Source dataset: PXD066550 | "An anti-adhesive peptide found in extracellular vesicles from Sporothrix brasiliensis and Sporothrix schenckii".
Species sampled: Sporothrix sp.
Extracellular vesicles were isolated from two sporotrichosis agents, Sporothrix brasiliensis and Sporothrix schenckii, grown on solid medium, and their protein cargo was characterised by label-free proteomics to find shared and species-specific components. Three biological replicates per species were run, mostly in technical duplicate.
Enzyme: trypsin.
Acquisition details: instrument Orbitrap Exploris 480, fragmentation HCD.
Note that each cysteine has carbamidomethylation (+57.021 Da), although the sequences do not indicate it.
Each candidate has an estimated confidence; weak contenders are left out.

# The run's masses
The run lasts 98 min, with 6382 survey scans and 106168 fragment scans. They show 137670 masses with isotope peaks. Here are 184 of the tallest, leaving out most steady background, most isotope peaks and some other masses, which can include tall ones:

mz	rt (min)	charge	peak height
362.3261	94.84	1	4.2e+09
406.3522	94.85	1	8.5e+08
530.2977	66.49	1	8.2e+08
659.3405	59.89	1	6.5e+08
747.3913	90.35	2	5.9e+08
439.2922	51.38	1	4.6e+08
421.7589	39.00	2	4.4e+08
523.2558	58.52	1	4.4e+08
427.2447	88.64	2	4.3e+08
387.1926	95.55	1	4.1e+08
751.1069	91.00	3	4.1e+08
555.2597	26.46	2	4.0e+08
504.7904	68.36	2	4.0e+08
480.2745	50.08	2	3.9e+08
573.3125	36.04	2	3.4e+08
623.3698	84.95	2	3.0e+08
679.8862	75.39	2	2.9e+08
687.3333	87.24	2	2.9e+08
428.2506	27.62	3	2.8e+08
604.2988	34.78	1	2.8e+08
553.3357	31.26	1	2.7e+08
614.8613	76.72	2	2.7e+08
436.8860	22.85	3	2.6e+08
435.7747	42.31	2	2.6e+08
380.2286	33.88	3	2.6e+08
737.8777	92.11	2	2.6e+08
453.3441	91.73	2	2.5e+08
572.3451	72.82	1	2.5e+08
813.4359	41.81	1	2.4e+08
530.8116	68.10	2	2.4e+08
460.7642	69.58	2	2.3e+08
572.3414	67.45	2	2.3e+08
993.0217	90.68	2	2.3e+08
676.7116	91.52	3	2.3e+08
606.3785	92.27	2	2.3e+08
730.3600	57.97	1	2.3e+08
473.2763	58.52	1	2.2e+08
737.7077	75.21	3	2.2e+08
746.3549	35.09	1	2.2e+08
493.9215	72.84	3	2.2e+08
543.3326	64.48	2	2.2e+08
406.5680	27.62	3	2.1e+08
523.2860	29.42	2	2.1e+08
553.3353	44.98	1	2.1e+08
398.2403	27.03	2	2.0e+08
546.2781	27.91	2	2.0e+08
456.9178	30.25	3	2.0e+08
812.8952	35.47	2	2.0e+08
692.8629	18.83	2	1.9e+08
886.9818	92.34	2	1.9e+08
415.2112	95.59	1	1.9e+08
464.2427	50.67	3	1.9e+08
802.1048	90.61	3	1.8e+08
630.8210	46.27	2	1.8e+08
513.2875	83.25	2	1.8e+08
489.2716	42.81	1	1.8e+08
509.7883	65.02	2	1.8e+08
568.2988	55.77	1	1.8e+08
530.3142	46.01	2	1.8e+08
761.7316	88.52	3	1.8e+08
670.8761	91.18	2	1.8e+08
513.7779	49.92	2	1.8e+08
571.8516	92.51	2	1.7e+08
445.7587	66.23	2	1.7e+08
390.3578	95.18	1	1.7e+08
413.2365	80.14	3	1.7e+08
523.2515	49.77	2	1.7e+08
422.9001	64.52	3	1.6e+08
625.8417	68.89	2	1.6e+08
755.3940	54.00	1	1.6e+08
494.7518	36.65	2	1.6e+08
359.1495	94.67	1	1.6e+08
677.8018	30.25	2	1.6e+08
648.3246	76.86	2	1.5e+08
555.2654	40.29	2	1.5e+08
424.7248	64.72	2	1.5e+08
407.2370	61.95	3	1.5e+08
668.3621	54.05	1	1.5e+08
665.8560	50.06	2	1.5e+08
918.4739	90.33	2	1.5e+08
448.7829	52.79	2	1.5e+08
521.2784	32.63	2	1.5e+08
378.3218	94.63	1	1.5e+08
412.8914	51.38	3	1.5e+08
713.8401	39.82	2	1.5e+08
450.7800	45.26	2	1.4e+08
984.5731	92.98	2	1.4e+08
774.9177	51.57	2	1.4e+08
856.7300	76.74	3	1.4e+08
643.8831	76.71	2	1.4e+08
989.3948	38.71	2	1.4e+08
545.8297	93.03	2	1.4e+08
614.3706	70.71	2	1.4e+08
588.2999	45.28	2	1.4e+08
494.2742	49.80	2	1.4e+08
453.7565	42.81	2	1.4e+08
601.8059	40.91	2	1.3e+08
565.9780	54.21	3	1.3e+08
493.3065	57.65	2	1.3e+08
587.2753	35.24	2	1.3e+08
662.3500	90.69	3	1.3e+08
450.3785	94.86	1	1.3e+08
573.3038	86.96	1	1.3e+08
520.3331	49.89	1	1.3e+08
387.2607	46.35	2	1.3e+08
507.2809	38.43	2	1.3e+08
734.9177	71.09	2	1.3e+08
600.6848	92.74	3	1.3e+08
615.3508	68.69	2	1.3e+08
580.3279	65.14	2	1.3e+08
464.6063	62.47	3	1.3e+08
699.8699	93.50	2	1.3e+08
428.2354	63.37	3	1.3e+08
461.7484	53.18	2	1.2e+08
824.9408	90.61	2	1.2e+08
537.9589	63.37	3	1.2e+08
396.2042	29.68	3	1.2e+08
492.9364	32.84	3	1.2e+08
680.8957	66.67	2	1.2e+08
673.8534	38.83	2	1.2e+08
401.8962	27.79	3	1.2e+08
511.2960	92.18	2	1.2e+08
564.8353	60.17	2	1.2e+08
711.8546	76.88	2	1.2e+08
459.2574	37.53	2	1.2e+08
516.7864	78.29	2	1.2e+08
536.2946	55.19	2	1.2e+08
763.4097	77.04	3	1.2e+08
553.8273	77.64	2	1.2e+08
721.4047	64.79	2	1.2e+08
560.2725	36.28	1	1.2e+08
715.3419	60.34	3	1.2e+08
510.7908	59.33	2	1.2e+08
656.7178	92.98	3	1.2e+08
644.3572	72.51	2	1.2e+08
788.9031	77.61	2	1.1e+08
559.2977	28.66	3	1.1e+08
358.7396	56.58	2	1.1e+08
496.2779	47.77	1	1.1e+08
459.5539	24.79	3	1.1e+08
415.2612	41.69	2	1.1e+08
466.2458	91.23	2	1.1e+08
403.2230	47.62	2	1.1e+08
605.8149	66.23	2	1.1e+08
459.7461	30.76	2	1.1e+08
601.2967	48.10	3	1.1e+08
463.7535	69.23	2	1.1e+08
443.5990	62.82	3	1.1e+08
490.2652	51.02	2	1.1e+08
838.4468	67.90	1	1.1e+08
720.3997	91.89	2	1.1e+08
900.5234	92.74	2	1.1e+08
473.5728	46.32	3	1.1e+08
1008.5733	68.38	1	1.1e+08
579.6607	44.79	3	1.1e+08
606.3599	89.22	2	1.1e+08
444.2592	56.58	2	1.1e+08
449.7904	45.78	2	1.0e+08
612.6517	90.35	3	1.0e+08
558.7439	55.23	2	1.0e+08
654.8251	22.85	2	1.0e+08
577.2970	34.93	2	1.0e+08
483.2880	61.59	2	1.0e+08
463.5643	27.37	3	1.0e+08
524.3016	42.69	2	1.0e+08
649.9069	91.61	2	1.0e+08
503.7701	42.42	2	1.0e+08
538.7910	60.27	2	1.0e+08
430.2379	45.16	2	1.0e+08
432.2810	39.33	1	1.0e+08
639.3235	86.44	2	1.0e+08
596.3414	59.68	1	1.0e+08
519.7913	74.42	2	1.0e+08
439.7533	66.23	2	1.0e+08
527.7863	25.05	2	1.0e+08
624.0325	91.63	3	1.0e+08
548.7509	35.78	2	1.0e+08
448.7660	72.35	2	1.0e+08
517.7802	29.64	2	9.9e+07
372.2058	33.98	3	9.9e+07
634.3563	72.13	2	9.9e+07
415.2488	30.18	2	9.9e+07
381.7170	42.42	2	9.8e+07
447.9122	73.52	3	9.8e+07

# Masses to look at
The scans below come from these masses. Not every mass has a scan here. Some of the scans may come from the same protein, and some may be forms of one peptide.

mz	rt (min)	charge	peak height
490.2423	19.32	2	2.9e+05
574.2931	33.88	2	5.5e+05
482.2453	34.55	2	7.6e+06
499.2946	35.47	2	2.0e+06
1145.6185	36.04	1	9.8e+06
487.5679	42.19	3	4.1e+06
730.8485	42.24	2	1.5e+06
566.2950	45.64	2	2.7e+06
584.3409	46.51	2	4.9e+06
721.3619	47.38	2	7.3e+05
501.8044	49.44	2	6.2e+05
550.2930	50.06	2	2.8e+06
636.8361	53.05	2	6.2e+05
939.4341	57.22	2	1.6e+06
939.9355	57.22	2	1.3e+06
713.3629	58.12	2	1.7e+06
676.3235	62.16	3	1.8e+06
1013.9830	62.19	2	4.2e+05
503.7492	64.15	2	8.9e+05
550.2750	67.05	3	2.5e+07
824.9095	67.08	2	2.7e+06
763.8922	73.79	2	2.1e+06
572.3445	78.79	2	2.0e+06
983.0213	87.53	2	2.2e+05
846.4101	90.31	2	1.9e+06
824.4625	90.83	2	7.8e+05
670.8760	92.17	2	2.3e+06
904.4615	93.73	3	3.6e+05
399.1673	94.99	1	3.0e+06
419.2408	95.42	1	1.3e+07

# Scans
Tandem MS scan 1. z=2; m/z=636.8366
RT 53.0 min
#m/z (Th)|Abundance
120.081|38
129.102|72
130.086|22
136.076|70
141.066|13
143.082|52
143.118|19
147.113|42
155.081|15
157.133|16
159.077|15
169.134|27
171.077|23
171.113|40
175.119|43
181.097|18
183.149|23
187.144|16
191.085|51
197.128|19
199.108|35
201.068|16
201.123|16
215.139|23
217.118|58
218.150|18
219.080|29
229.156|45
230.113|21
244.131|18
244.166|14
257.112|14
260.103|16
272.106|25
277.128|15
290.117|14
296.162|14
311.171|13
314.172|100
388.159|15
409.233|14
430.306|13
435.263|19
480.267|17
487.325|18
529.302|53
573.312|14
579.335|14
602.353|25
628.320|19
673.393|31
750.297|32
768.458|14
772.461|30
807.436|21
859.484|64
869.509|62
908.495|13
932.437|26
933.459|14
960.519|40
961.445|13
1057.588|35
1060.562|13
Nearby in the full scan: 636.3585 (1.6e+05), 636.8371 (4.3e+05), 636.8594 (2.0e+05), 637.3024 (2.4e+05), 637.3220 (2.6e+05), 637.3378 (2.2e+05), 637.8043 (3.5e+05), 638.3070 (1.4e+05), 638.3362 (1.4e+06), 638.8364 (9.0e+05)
Assignments: y1 +K (147.113), y4 +GLL (430.306), y5 +G (487.325), y6 +N[Deamidated] (602.353), y7 +A (673.393), y8 +V (772.461), y9 +P (869.509), y9²⁺ (435.263), b2 +MS (219.080), b3 +A (290.117), y1-H2O (129.102), y1-NH3 (130.086), b2-H2O (201.068), b3-H2O (272.106), a2 (191.085), precursor-NH3²⁺ (628.320), internal NPV (311.171)
Potential peptides: {"MSANPVAN[Deamidated]GGLLK": 0.50, "MSANPVAN[Deamidated]GGLIK": 0.50}
Leucine and isoleucine cannot be told apart here.
Protein: Phosphoketolase (SEUCBS140593_009638, A0ABP0CWJ2, Sporothrix eucalyptigena)

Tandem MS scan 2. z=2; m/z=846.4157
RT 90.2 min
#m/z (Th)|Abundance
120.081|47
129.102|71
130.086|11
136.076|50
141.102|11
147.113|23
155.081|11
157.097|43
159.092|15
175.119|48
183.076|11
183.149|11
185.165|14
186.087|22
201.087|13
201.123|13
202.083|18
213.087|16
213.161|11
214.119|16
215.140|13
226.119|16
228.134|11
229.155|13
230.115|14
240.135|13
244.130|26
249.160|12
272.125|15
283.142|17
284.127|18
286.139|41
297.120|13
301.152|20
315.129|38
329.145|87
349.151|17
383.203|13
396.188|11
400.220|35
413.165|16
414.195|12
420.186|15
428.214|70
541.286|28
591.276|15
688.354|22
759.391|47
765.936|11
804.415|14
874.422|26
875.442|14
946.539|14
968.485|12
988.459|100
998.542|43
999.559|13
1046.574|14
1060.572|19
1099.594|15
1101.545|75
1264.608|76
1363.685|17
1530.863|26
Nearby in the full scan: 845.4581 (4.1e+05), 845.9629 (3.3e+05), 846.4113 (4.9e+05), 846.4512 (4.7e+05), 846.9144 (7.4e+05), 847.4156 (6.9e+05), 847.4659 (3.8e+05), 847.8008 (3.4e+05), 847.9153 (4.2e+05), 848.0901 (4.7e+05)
Assignments: y1 +R (175.119), y5 (541.286), y6 +F (688.354), y7 +A (759.391), y8 +D (874.422), y9 +N (988.459), y10 +I (1101.545), y11 +Y (1264.608), y12 +V (1363.685), b1 +[Carbamyl]-L (157.097), b2 +G (214.119), b3 +D (329.145), b4 +V (428.214), b5 +Y (591.276), a1 (129.102), a3 (301.152), a4 (400.220), internal IN (228.134), internal GTA (230.115), internal GDV (272.125), internal INDA (414.195), F immonium (120.081), Y immonium (136.076)
Potential peptides: {"[Carbamyl]-LGDVYINDAFGTAHR": 0.90}
Protein: Phosphoglycerate kinase (PGK1, A0ABP0CHC7, Sporothrix eucalyptigena)

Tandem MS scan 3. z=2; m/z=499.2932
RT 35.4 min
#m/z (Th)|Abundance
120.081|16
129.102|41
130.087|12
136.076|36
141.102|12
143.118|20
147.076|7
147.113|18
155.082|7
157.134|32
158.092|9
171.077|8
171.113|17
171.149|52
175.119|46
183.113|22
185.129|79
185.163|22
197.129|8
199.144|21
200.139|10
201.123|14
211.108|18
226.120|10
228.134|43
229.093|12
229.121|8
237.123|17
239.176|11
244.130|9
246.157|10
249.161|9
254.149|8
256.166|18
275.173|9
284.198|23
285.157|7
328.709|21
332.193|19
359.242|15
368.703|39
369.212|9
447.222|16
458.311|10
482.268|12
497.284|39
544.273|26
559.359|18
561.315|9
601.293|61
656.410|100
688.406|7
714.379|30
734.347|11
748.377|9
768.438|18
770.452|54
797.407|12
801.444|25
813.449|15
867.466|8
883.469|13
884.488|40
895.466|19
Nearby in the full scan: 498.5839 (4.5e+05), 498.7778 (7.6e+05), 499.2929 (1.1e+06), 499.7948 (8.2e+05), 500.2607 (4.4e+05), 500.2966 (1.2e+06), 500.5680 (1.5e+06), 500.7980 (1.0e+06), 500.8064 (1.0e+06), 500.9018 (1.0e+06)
Assignments: y1 +R (175.119), y2 +A (246.157), y3 +L (359.242), y4 +V (458.311), y5 +T (559.359), y6 +P (656.410), y6²⁺ (328.709), y7 +N (770.452), b2 +IN (228.134), y1-NH3 (158.092), y8-NH3 (867.466), b2-NH3 (211.108), a2 (200.139), internal VLA (284.198)
Potential peptides: {"INNPTVLAR": 0.99}
Protein: Phosphoketolase (SEUCBS140593_009638, A0ABP0CWJ2, Sporothrix eucalyptigena)

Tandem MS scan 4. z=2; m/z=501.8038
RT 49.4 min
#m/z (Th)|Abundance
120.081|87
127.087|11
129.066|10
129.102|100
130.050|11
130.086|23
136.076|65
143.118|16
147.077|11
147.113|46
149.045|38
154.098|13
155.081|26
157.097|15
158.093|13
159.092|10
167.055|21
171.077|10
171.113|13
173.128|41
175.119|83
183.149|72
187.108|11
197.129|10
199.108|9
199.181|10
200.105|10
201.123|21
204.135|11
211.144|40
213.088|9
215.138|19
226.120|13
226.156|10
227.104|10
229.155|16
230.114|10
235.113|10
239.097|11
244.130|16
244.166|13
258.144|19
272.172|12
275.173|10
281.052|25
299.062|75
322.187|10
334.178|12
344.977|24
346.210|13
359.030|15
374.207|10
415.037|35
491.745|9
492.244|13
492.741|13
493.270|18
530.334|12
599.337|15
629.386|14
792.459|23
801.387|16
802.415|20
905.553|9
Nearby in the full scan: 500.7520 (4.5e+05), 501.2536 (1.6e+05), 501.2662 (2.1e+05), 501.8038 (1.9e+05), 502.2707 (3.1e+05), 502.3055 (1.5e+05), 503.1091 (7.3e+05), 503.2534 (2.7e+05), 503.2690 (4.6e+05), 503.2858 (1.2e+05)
Assignments: y1 +K (147.113), y2 +Q (275.173), y3 +A (346.210), y5 +AI (530.334), y6 +V (629.386), y7 +Y (792.459), y8 +L (905.553), b2 +PL (211.144), b3 +Y (374.207), y1-H2O (129.102), y1-NH3 (130.086), y2-NH3 (258.144), a2 (183.149), internal YVA (334.178), Y immonium (136.076)
Potential peptides: {"PLYVAIAQK": 0.99}
Protein: Polyadenylate-binding protein (PAB1, A0ABP0BHF7, Sporothrix eucalyptigena)

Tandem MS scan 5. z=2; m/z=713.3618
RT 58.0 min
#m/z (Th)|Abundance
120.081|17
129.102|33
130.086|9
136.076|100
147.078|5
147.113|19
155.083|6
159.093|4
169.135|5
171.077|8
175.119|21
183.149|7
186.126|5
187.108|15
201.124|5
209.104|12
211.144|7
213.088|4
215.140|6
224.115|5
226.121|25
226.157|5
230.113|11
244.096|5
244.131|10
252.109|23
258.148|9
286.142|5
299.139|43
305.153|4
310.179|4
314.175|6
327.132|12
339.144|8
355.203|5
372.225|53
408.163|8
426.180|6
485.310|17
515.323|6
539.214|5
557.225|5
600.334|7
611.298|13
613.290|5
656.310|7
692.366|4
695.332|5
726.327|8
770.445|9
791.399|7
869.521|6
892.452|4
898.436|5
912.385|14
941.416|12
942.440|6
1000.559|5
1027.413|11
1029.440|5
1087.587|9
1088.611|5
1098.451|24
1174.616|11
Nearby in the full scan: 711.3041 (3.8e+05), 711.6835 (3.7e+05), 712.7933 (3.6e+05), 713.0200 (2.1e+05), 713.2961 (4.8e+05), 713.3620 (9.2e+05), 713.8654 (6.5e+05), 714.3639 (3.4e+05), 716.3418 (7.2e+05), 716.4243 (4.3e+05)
Assignments: y1 +K (147.113), y3 +PQ (372.225), y4 +L (485.310), y7 +GVE (770.445), y8 +V (869.521), y9 +M (1000.559), y10 +S (1087.587), y11 +S (1174.616), b2 +[Carbamyl]-AH (252.109), b3 +S (339.144), b4 +S (426.180), b5 +M (557.225), b9 (941.416), y1-H2O (129.102), y1-NH3 (130.086), y2-NH3 (258.148), y3-NH3 (355.203), b4-H2O (408.163), b5-H2O (539.214), a2 (224.115), internal GVE (286.142)
Potential peptides: {"[Carbamyl]-AHSSMVGVELPQK": 0.90}
Protein: Phosphoglycerate kinase (PGK1, A0ABP0CHC7, Sporothrix eucalyptigena)

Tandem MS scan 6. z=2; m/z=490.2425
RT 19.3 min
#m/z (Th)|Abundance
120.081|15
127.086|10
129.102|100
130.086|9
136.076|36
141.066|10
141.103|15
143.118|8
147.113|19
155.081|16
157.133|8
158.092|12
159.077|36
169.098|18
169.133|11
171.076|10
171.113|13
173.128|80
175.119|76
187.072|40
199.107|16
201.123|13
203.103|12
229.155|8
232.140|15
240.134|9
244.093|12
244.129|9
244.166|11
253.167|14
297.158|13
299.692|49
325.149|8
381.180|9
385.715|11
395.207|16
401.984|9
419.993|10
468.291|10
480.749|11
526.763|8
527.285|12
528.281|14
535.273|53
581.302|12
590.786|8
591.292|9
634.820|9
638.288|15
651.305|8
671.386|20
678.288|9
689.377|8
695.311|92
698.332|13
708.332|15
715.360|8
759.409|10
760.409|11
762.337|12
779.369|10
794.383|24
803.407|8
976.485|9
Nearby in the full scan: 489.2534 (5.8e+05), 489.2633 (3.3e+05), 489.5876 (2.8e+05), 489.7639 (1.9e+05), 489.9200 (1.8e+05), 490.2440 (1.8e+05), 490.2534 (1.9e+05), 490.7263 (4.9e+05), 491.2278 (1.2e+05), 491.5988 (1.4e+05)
Assignments: y1 +K (147.113), y5 (651.305), y6 +Q (779.369), b2 +TV (201.123), y1-H2O (129.102), y1-NH3 (130.086), y2-H2O (244.129), y6-CH4SO (715.360), y6-NH3 (762.337), y6-H2O²⁺ (381.180), a2 (173.128)
Potential peptides: {"TVQELM[Oxidation]DK": 0.90}
Protein: Phosphoglycerate kinase (PGK1, A0ABP0CHC7, Sporothrix eucalyptigena)

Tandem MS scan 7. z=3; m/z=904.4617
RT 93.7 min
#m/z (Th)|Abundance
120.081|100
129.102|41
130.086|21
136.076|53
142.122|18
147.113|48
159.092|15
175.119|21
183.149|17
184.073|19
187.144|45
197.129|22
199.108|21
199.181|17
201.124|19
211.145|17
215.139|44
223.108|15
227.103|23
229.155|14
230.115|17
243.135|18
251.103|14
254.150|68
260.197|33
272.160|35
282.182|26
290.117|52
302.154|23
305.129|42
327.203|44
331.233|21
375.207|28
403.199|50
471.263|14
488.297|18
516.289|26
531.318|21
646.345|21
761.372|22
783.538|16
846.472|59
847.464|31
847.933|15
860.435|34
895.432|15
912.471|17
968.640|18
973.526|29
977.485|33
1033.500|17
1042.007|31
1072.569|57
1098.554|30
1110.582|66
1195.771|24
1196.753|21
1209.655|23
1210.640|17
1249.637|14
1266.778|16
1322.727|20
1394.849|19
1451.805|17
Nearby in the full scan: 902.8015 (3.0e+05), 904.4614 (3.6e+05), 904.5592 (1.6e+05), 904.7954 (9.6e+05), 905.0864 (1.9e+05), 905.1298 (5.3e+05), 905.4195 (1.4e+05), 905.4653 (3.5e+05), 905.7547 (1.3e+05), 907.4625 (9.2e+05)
Assignments: y1 +K (147.113), y2 +L (260.197), y3 +A (331.233), y7 (761.372), y8 +V (860.435), y9 +L (973.526), y10 +H (1110.582), y11 +V (1209.655), y12 +L (1322.727), y17²⁺ (977.485), y18²⁺ +E (1042.007), y19²⁺ +L (1098.554), b2 +IT (215.139), b3 +G (272.160), b4 +M (403.199), b5 +L (516.289), y1-H2O (129.102), y1-NH3 (130.086), y18-NH3²⁺ (1033.500), b2-H2O (197.129), b3-H2O (254.150), a2 (187.144), a4 (375.207), internal TGM (290.117), internal GML (302.154)
Potential peptides: {"ITGMLLEMENQELVHLVEDDAALK": 0.99}
Protein: Polyadenylate-binding protein (PAB1, A0ABP0BHF7, Sporothrix eucalyptigena)

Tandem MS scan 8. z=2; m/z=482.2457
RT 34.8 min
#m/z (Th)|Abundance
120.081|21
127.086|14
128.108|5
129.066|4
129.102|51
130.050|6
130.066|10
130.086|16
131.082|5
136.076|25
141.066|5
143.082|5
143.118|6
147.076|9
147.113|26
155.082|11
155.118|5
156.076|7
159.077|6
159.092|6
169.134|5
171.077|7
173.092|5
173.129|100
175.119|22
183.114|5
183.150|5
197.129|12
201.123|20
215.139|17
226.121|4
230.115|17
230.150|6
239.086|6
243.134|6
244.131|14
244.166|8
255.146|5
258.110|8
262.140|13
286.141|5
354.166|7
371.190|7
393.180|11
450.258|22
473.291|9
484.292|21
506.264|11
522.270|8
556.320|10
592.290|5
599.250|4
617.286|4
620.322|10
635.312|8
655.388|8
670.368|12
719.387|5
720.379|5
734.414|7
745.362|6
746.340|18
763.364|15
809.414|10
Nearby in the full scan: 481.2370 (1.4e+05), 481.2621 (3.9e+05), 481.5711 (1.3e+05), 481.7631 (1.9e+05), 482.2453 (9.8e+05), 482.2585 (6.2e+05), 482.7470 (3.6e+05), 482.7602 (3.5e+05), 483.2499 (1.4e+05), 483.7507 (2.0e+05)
Relative to scan 6, this peptide measures about 15.99 Da lighter. The peaks in common include that scan's b2 and y1. Moved by the same mass: that scan's y5 to 635.312, y6 to 763.364.
Assignments: y1 +K (147.113), y2 +D (262.140), y3 +M (393.180), y4 +L (506.264), y5 +E (635.312), y6 +Q (763.364), b2 +TV (201.123), y1-H2O (129.102), y1-NH3 (130.086), y2-H2O (244.131), y6-H2O (745.362), y6-NH3 (746.340), b2-H2O (183.114), a2 (173.129), internal QEL (371.190)
Potential peptides: {"TVQELMDK": 0.99}
Protein: Phosphoglycerate kinase (PGK1, A0ABP0CHC7, Sporothrix eucalyptigena)

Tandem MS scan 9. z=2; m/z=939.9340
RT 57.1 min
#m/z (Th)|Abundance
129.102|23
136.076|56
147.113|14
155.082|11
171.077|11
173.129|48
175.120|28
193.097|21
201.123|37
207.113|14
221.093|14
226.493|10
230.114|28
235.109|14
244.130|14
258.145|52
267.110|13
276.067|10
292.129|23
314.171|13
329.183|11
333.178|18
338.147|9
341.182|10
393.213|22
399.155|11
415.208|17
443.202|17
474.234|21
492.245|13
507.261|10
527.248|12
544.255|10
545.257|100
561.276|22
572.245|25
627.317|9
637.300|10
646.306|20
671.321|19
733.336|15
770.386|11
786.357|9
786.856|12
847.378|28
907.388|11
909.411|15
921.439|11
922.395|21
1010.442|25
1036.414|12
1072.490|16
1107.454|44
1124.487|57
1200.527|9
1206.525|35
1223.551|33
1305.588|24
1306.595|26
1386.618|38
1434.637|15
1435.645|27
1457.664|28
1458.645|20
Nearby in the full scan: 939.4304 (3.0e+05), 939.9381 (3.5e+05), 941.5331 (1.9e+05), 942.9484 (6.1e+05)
Assignments: y1 +K (147.113), y3 +GE (333.178), y5 +PD (545.257), y6 +T (646.306), y7 +S (733.336), y8 +N (847.378), y9 +Y (1010.442), y10 +N (1124.487), y11 +V (1223.551), y12 +Y (1386.618), y13 +A (1457.664), b2 +SL (201.123), b3 +G (258.145), b5 +YA (492.245), y1-H2O (129.102), y5-H2O (527.248), y10-NH3 (1107.454), y11-NH3 (1206.525), b5-H2O (474.234), b6-H2O (637.300), a2 (173.129), internal GY-CO (193.097), internal YA-CO (207.113), internal GY (221.093), internal YA (235.109), internal GYA (292.129), Y immonium (136.076)
Potential peptides: {"SLGYAYVNYNSTPDGEK isolated at M+1": 0.99}
Protein: Polyadenylate-binding protein (PAB1, A0ABP0BHF7, Sporothrix eucalyptigena)

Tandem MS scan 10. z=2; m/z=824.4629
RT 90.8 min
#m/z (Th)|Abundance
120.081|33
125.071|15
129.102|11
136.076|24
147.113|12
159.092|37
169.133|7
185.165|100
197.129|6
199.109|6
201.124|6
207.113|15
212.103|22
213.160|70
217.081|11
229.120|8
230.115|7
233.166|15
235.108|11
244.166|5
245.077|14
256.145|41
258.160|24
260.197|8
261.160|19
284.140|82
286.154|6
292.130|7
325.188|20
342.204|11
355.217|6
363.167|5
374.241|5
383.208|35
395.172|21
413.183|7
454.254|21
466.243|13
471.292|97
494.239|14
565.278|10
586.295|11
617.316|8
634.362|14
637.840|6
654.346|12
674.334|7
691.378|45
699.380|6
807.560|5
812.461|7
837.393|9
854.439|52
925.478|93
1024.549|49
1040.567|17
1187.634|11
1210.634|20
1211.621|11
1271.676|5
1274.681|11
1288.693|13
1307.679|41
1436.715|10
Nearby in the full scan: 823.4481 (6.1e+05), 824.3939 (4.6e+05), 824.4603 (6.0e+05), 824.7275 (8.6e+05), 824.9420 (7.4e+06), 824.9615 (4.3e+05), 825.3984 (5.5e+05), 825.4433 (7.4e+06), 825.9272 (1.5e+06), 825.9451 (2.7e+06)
Assignments: none
Potential peptides: no reliable match
Seems to contain ions of: IVEPWVAYGYPNLK (2+), giving y1 (147.113), b2 (213.160), y2 (260.197), b3 (342.204), y3 (374.241), y4 (471.292), y6 (691.378), y7 (854.439), y8 (925.478), y9 (1024.549), y11 (1307.679), y12 (1436.715)

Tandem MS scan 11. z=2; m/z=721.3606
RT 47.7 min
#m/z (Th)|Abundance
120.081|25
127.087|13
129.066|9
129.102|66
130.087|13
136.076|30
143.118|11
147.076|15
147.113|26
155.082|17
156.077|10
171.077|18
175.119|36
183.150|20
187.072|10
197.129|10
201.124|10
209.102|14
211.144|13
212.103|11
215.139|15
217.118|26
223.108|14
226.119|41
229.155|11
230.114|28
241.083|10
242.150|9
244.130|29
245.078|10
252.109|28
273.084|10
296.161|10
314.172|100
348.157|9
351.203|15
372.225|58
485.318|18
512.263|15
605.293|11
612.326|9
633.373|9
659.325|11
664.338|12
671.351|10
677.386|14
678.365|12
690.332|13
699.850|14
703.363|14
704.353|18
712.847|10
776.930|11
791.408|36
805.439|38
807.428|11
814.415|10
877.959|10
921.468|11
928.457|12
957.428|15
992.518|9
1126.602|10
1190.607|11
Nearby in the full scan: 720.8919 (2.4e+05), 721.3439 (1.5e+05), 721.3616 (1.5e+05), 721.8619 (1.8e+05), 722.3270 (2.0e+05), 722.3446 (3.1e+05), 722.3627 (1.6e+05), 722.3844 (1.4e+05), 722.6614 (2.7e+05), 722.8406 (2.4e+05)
Assignments: y1 +K (147.113), y3 +PQ (372.225), y11 (1190.607), y12²⁺ +H (664.338), b2 +[Carbamyl]-AH (252.109), y1-H2O (129.102), y1-NH3 (130.087), precursor-NH3²⁺ (712.847)
Potential peptides: {"[Carbamyl]-AHSSM[Oxidation]VGVELPQK": 0.40}
Protein: Phosphoglycerate kinase (PGK1, A0ABP0CHC7, Sporothrix eucalyptigena), if the peptide is right

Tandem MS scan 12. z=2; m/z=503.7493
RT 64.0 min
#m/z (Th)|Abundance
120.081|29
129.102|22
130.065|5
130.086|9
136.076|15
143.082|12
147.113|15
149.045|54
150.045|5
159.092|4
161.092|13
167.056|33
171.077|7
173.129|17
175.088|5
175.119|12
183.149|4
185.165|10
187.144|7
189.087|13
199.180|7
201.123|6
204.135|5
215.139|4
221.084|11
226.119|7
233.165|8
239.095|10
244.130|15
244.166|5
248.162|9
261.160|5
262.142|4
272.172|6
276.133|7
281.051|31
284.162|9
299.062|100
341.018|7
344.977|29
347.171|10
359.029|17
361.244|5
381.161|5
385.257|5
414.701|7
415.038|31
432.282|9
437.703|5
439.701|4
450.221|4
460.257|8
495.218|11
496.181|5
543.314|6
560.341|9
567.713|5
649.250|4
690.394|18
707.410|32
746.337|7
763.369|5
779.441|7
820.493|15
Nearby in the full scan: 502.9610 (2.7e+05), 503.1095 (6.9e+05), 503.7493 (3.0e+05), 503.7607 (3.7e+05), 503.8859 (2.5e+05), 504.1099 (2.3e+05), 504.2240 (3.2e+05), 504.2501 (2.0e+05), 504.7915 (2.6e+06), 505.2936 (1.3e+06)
Assignments: y1 +K (147.113), y2 +D (262.142), y6 (763.369), b2 +[Carbamyl]-TV (244.130), y1-H2O (129.102), y1-NH3 (130.086), y6-NH3 (746.337), b2-H2O (226.119)
Potential peptides: {"[Carbamyl]-TVQELMDK": 0.35}
Protein: Phosphoglycerate kinase (PGK1, A0ABP0CHC7, Sporothrix eucalyptigena), if the peptide is right

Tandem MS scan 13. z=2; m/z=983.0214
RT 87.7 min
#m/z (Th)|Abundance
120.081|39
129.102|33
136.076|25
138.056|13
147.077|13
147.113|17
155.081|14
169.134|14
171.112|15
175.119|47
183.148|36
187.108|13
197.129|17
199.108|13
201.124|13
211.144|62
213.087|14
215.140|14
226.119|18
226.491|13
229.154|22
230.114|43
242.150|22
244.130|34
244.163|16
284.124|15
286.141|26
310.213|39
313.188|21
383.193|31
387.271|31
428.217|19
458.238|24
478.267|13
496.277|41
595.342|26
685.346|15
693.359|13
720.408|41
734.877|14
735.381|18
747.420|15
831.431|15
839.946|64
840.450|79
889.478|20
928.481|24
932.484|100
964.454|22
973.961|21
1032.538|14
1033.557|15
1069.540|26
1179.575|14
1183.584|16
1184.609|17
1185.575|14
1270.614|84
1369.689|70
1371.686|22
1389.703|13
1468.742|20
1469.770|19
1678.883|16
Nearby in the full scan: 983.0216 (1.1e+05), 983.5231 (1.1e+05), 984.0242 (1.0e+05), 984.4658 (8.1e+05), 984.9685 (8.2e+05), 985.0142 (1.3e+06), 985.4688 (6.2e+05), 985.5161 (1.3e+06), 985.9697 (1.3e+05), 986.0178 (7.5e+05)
Assignments: none
Potential peptides: unknown

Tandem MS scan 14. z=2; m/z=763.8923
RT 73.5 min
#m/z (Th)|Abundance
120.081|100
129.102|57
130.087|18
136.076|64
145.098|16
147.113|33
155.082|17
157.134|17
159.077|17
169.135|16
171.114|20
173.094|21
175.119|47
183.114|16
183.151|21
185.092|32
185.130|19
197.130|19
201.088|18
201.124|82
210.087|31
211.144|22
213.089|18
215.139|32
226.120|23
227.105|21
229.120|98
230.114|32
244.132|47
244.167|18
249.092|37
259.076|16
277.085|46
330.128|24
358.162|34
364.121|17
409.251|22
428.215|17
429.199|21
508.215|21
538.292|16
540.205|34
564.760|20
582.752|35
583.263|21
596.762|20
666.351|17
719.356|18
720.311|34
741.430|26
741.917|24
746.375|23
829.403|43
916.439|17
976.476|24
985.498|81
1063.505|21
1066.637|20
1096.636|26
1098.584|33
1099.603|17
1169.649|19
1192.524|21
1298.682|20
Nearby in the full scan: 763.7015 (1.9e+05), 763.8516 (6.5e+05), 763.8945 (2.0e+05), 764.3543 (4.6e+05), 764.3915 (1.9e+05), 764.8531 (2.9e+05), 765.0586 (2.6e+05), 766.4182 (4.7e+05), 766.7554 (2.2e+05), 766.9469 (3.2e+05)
Assignments: y1 +K (147.113), y3 +YV (409.251), y4 +E (538.292), y5 +Q (666.351), y6 +Y (829.403), y8 +GV (985.498), y9 +L (1098.584), y11 +EA (1298.682), b2 +VE (229.120), b3 +E (358.162), b4 +A (429.199), y1-H2O (129.102), y1-NH3 (130.087), a2 (201.124), internal EEA (330.128), Y immonium (136.076)
Potential peptides: {"VEEALGVYQEYVK": 0.99}
Protein: Polyadenylate-binding protein (PAB1, A0ABP0BHF7, Sporothrix eucalyptigena)

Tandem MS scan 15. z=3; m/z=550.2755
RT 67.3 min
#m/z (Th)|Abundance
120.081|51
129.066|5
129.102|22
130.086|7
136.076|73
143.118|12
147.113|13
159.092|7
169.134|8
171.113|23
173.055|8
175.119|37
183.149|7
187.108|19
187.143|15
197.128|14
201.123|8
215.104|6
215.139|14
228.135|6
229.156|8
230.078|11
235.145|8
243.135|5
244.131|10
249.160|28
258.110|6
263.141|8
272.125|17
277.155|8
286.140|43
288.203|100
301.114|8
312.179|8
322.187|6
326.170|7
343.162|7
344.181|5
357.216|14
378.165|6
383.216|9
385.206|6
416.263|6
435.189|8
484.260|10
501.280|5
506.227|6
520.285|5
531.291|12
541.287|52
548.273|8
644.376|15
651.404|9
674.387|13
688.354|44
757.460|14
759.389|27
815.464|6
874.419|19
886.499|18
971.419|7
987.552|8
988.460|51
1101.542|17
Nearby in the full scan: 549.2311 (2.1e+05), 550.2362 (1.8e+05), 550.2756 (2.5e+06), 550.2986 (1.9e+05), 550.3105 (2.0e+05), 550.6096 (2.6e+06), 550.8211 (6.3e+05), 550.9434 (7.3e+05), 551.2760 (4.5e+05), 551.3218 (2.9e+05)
Relative to scan 2, this peptide measures about 43.01 Da lighter. Shared peaks include scan 2's y1, y5, y6, y7, y8, y9 and y10. Moved by the same mass: scan 2's b2 to 171.113, b3 to 286.140, b4 to 385.206, b5 to 548.273.
Assignments: y1 +R (175.119), y2 +H (312.179), y3 +A (383.216), y4 +T (484.260), y5 +G (541.287), y6 +F (688.354), y7 +A (759.389), y8 +D (874.419), y9 +N (988.460), y10 +I (1101.542), b2 +LG (171.113), b3 +D (286.140), b4 +V (385.206), b5 +Y (548.273), a2 (143.118), a4 (357.216), internal GD (173.055), internal DV-CO (187.108), internal DV (215.104), internal IN (228.135), internal ND (230.078), internal VY-CO (235.145), internal YI-CO (249.160), internal VY (263.141), internal GDV (272.125), internal YI (277.155), internal NDA (301.114), internal IND (343.162), internal DVY (378.165), internal GDVY (435.189), internal YIND (506.227), F immonium (120.081), Y immonium (136.076)
Potential peptides: {"LGDVYINDAFGTAHR": 0.99}
Protein: Phosphoglycerate kinase (PGK1, A0ABP0CHC7, Sporothrix eucalyptigena)

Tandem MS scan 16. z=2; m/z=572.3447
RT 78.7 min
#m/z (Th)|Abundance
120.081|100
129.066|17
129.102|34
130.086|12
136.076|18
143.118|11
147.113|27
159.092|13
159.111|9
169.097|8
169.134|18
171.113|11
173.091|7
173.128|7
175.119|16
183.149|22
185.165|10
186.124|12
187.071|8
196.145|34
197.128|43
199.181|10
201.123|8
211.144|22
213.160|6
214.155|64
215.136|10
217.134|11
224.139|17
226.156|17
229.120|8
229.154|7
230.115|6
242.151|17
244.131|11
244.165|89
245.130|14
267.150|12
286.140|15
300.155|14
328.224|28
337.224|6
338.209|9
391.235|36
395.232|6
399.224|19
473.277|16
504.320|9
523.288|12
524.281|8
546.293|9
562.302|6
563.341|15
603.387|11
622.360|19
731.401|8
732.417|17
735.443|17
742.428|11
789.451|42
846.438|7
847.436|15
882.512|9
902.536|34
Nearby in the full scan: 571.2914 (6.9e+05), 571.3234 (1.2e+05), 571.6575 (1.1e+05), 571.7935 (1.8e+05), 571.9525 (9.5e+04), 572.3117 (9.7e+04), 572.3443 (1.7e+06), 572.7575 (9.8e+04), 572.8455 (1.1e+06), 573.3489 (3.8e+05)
Assignments: y1 +K (147.113), y2 +P (244.165), y3 +F (391.235), y4 +I (504.320), y5 +V (603.387), y7 +GE (789.451), y7²⁺ (395.232), y8 +L (902.536), b2 +QI (242.151), y1-H2O (129.102), y1-NH3 (130.086), y2-H2O (226.156), b2-H2O (224.139), b3-H2O (337.224), b3-NH3 (338.209), b5-H2O (523.288), b6-H2O (622.360), b7-H2O (735.443), b8-H2O (882.512), a2 (214.155), precursor-H2O²⁺ (563.341), internal LG-CO (143.118), internal LG (171.113), internal VI-CO (185.165), internal GE (187.071), internal EV-CO (201.123), internal VI (213.160), internal FP-CO (217.134), internal EV (229.120), internal FP (245.130), internal GEV (286.140), internal LGE (300.155), internal LGEV (399.224), F immonium (120.081)
Potential peptides: {"QILGEVIFPK": 0.50, "QLLGEVIFPK": 0.50}
Leucine and isoleucine cannot be told apart here.
Protein: Polyadenylate-binding protein (PAB1, A0ABP0BHF7, Sporothrix eucalyptigena)

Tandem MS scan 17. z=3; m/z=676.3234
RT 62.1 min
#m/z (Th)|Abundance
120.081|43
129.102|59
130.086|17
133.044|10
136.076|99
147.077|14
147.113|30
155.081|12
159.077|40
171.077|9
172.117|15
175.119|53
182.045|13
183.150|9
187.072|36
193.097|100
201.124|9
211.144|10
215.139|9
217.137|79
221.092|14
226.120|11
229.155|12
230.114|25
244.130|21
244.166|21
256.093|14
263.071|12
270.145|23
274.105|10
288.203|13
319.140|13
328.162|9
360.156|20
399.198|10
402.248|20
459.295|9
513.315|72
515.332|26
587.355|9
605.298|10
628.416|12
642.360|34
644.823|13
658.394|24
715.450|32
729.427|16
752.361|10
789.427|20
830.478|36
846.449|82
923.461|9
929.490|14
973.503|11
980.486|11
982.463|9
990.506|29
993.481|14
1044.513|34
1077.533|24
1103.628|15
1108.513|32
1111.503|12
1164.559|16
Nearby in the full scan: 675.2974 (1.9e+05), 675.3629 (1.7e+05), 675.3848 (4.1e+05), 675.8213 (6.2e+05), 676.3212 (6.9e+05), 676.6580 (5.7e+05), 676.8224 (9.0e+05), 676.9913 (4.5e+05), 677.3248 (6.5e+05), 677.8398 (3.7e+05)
Assignments: y1 +K (147.113), y4 +QAI (459.295), y5 +Q (587.355), y6 +A (658.394), y7 +A (729.427), y9 +DE (973.503), y13²⁺ (752.361), b2 +GY (221.092), y1-H2O (129.102), y1-NH3 (130.086), a2 (193.097), internal AQQ (328.162), internal AAQQ (399.198), F immonium (120.081), Y immonium (136.076)
Potential peptides: {"GYGFVHYETDEAAQQAIK": 0.90}
Protein: Polyadenylate-binding protein (PAB1, A0ABP0BHF7, Sporothrix eucalyptigena)

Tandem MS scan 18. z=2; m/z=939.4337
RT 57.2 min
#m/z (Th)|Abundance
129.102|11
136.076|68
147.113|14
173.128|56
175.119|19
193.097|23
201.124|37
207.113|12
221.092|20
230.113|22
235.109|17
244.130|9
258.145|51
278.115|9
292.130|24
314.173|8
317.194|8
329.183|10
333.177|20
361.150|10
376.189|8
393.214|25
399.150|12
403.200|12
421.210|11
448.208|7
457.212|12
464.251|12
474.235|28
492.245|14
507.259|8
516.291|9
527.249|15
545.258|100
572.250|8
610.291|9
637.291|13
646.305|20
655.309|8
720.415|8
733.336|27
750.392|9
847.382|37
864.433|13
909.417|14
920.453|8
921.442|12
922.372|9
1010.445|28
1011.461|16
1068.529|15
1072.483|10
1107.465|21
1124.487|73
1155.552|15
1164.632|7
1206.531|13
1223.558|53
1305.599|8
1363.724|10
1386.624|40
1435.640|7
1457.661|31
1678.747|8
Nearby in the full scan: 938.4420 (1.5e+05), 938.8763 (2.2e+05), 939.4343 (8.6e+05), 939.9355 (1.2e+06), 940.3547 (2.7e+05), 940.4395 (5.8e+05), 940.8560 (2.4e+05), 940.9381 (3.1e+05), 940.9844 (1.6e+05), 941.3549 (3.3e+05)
Assignments: y1 +K (147.113), y3 +GE (333.177), y4 +D (448.208), y5 +P (545.258), y6 +T (646.305), y7 +S (733.336), y8 +N (847.382), y9 +Y (1010.445), y10 +N (1124.487), y11 +V (1223.558), y12 +Y (1386.624), y13 +A (1457.661), b2 +SL (201.124), b3 +G (258.145), b4 +Y (421.210), b5 +A (492.245), b6 +Y (655.309), y1-H2O (129.102), y5-H2O (527.249), y10-NH3 (1107.465), y11-NH3 (1206.531), b4-H2O (403.200), b5-H2O (474.235), a2 (173.128), a4 (393.214), a5 (464.251), internal GY-CO (193.097), internal YA-CO (207.113), internal GY (221.092), internal YA (235.109), internal NY (278.115), internal GYA (292.130), internal PDGE (399.150), Y immonium (136.076)
Potential peptides: {"SLGYAYVNYNSTPDGEK": 0.99}
Protein: Polyadenylate-binding protein (PAB1, A0ABP0BHF7, Sporothrix eucalyptigena)

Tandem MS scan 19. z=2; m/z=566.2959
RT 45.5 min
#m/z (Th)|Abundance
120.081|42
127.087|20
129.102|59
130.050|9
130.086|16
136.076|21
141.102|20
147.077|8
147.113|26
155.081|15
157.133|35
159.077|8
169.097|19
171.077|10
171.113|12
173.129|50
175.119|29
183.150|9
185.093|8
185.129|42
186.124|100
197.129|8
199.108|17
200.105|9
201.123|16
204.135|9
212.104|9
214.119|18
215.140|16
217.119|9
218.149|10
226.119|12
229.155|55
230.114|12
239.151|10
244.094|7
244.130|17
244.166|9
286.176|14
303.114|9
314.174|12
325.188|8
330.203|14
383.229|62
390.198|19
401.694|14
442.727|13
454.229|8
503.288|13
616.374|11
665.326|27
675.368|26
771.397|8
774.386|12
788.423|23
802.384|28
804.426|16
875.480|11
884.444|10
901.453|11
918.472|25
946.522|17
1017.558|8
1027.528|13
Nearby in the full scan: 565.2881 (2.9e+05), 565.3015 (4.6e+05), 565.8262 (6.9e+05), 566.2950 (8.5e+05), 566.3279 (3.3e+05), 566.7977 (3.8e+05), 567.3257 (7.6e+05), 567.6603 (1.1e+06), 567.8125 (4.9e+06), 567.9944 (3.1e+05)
Assignments: y1 +K (147.113), y3 +NE (390.198), y4 +L (503.288), y5 +L (616.374), y7 +GM (804.426), y8 +N (918.472), b2 +NV (214.119), y1-H2O (129.102), y1-NH3 (130.086), y8-NH3 (901.453), a2 (186.124), internal NGM (303.114)
Potential peptides: {"NVNGMLLNEK": 0.99}
Protein: Polyadenylate-binding protein (PAB1, A0ABP0BHF7, Sporothrix eucalyptigena)
Probably co-isolated: LAASITLEQGK (2+), giving b2 (185.129), y2 (204.135), y6 (675.368), y8 (875.480), y9 (946.522), y10 (1017.558)

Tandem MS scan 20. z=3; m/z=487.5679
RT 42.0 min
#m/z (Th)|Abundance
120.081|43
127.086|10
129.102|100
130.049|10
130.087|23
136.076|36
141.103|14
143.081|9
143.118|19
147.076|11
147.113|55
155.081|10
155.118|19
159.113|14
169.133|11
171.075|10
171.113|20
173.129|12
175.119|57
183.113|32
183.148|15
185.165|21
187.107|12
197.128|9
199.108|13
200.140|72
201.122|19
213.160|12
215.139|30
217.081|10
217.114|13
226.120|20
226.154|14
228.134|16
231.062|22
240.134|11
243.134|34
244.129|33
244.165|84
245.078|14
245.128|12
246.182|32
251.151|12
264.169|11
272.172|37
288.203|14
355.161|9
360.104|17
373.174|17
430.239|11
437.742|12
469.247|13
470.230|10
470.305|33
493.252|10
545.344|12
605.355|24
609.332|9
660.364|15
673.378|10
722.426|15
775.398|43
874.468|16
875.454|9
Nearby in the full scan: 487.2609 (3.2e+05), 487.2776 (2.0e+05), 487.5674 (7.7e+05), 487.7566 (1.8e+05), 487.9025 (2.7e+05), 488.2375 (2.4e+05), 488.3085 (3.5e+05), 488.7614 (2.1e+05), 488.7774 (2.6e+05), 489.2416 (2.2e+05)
Assignments: y1 +R (175.119), y2 +L (288.203), y4 +EK (545.344), y5 +D (660.364), y6 +D (775.398), y7 +V (874.468), y7²⁺ (437.742), b2 +NL (228.134), y4-H2O²⁺ (264.169), y8-H2O²⁺ (493.252), a2 (200.140)
Potential peptides: {"NLDDEVDDEKLR": 0.99}
Protein: Polyadenylate-binding protein (PAB1, A0ABP0BHF7, Sporothrix eucalyptigena)

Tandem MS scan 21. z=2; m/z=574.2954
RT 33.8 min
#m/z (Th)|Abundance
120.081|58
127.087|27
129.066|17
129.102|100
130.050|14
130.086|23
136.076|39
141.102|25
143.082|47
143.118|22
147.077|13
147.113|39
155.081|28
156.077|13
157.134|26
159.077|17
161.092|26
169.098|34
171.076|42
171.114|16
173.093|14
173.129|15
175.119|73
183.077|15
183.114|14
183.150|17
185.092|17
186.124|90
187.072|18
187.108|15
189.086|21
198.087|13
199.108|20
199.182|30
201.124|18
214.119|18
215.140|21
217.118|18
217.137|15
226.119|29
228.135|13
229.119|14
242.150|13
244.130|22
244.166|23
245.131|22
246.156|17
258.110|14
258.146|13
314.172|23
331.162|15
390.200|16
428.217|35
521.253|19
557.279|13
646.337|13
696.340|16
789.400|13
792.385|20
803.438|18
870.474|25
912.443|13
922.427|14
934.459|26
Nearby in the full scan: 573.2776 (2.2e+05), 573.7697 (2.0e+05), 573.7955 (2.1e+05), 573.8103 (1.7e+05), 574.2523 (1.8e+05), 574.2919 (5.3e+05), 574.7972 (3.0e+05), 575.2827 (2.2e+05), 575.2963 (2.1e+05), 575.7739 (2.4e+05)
Compared with scan 19, the neutral mass is about 16.00 Da heavier. The peaks in common include that scan's b2, y1 and y3. Moved by the same mass: scan 19's y8 to 934.459.
Assignments: y1 +K (147.113), y3 +NE (390.200), y8 (934.459), b2 +NV (214.119), y1-H2O (129.102), y1-NH3 (130.086), y2-H2O (258.146), y8-CH4SO (870.474), a2 (186.124)
Potential peptides: {"NVNGM[Oxidation]LLNEK": 0.90}
Protein: Polyadenylate-binding protein (PAB1, A0ABP0BHF7, Sporothrix eucalyptigena)

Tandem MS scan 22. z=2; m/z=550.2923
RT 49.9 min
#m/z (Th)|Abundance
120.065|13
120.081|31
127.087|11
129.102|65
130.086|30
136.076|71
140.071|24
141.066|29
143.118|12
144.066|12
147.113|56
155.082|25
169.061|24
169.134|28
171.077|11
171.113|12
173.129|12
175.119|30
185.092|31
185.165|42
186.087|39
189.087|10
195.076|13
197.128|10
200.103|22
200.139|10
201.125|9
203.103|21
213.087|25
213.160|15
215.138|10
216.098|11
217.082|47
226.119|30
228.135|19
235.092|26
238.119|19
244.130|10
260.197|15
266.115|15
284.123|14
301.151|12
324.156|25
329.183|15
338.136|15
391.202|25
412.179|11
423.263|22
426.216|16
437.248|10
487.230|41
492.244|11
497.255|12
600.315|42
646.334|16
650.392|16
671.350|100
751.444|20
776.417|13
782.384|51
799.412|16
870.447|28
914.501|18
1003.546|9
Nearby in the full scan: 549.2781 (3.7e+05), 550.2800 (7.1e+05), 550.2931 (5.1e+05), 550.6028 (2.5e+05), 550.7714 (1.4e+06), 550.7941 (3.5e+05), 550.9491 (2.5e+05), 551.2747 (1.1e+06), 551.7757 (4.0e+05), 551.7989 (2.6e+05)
Assignments: y1 +K (147.113), y2 +I (260.197), y3 +Y (423.263), y5 +NI (650.392), y6 +T (751.444), y7 +Y (914.501), b2 +AN (186.087), y1-H2O (129.102), y1-NH3 (130.086), b2-NH3 (169.061), internal TNI (329.183), internal NIY (391.202), internal YTNI (492.244), Y immonium (136.076)
Potential peptides: {"ANYTNIYIK": 0.90}
Protein: Polyadenylate-binding protein (PAB1, A0ABP0BHF7, Sporothrix eucalyptigena)

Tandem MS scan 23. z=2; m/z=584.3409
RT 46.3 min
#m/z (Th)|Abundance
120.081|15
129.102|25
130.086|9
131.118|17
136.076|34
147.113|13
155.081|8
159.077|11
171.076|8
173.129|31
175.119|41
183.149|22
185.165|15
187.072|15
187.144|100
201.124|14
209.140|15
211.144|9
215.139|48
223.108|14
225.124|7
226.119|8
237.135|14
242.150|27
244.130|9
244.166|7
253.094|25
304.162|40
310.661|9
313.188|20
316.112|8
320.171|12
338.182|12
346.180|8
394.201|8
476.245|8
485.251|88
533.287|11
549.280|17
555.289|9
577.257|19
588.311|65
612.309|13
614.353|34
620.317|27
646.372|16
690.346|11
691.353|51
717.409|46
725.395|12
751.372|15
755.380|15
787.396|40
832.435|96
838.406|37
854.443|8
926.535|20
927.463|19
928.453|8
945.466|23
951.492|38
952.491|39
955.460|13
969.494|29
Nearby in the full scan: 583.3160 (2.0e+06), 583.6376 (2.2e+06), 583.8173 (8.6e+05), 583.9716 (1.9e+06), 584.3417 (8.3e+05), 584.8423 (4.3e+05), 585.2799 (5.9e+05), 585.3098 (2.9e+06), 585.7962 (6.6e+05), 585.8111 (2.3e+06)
Assignments: y1 +K (147.113), y6 (614.353), y9 +ALQ (926.535), b2 +IQ (242.150), b3 +A (313.188), y1-H2O (129.102), y1-NH3 (130.086), b2-NH3 (225.124)
Potential peptides: {"IQALQPELAGK": 0.90}
Protein: Polyadenylate-binding protein (PAB1, A0ABP0BHF7, Sporothrix eucalyptigena)

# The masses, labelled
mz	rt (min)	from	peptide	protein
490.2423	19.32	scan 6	TVQELM[Oxidation]DK	PGK1
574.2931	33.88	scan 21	NVNGM[Oxidation]LLNEK	PAB1
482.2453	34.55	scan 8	TVQELMDK	PGK1
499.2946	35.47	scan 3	INNPTVLAR	Phosphoketolase (A0ABP0CWJ2)
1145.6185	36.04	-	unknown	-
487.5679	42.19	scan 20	NLDDEVDDEKLR	PAB1
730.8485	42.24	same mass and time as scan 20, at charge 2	NLDDEVDDEKLR	PAB1
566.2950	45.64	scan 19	NVNGMLLNEK	PAB1
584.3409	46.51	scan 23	IQALQPELAGK	PAB1
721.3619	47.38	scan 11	[Carbamyl]-AHSSM[Oxidation]VGVELPQK (only a guess)	PGK1, if the peptide is right
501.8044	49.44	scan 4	PLYVAIAQK	PAB1
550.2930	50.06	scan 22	ANYTNIYIK	PAB1
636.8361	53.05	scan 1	MSANPVAN[Deamidated]GGLLK (I or L uncertain)	Phosphoketolase (A0ABP0CWJ2)
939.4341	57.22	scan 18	SLGYAYVNYNSTPDGEK	PAB1
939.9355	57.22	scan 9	SLGYAYVNYNSTPDGEK isolated at M+1	PAB1
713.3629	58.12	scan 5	[Carbamyl]-AHSSMVGVELPQK	PGK1
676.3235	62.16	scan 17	GYGFVHYETDEAAQQAIK	PAB1
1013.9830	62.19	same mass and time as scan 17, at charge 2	GYGFVHYETDEAAQQAIK	PAB1
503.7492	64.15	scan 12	[Carbamyl]-TVQELMDK (only a guess)	PGK1, if the peptide is right
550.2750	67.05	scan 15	LGDVYINDAFGTAHR	PGK1
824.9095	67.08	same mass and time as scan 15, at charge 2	LGDVYINDAFGTAHR	PGK1
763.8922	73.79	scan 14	VEEALGVYQEYVK	PAB1
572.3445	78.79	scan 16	QILGEVIFPK (I or L uncertain)	PAB1
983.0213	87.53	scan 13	unknown	-
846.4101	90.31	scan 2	[Carbamyl]-LGDVYINDAFGTAHR	PGK1
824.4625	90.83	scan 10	unknown	-
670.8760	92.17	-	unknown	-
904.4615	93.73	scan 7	ITGMLLEMENQELVHLVEDDAALK	PAB1
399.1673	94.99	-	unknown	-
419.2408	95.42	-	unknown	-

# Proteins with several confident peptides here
- Scans 1 and 3: 2 peptides of Phosphoketolase (SEUCBS140593_009638, A0ABP0CWJ2, Sporothrix eucalyptigena). These scans cover residues 231-239 and 381-393 of its 825 residues.
- Scans 2, 5, 6, 8 and 15: 3 peptides of Phosphoglycerate kinase (PGK1, A0ABP0CHC7, Sporothrix eucalyptigena). These scans cover residues 158-185 and 266-273 of its 418 residues. Scans 11 and 12 may belong here too.
- Scans 4, 7, 9, 14, 16, 17, 18, 19, 20, 21, 22 and 23: 10 peptides of Polyadenylate-binding protein (PAB1, A0ABP0BHF7, Sporothrix eucalyptigena). These scans cover residues 98-114, 187-214, 236-244, 349-360, 459-467, 683-727 and 730-742 of its 759 residues.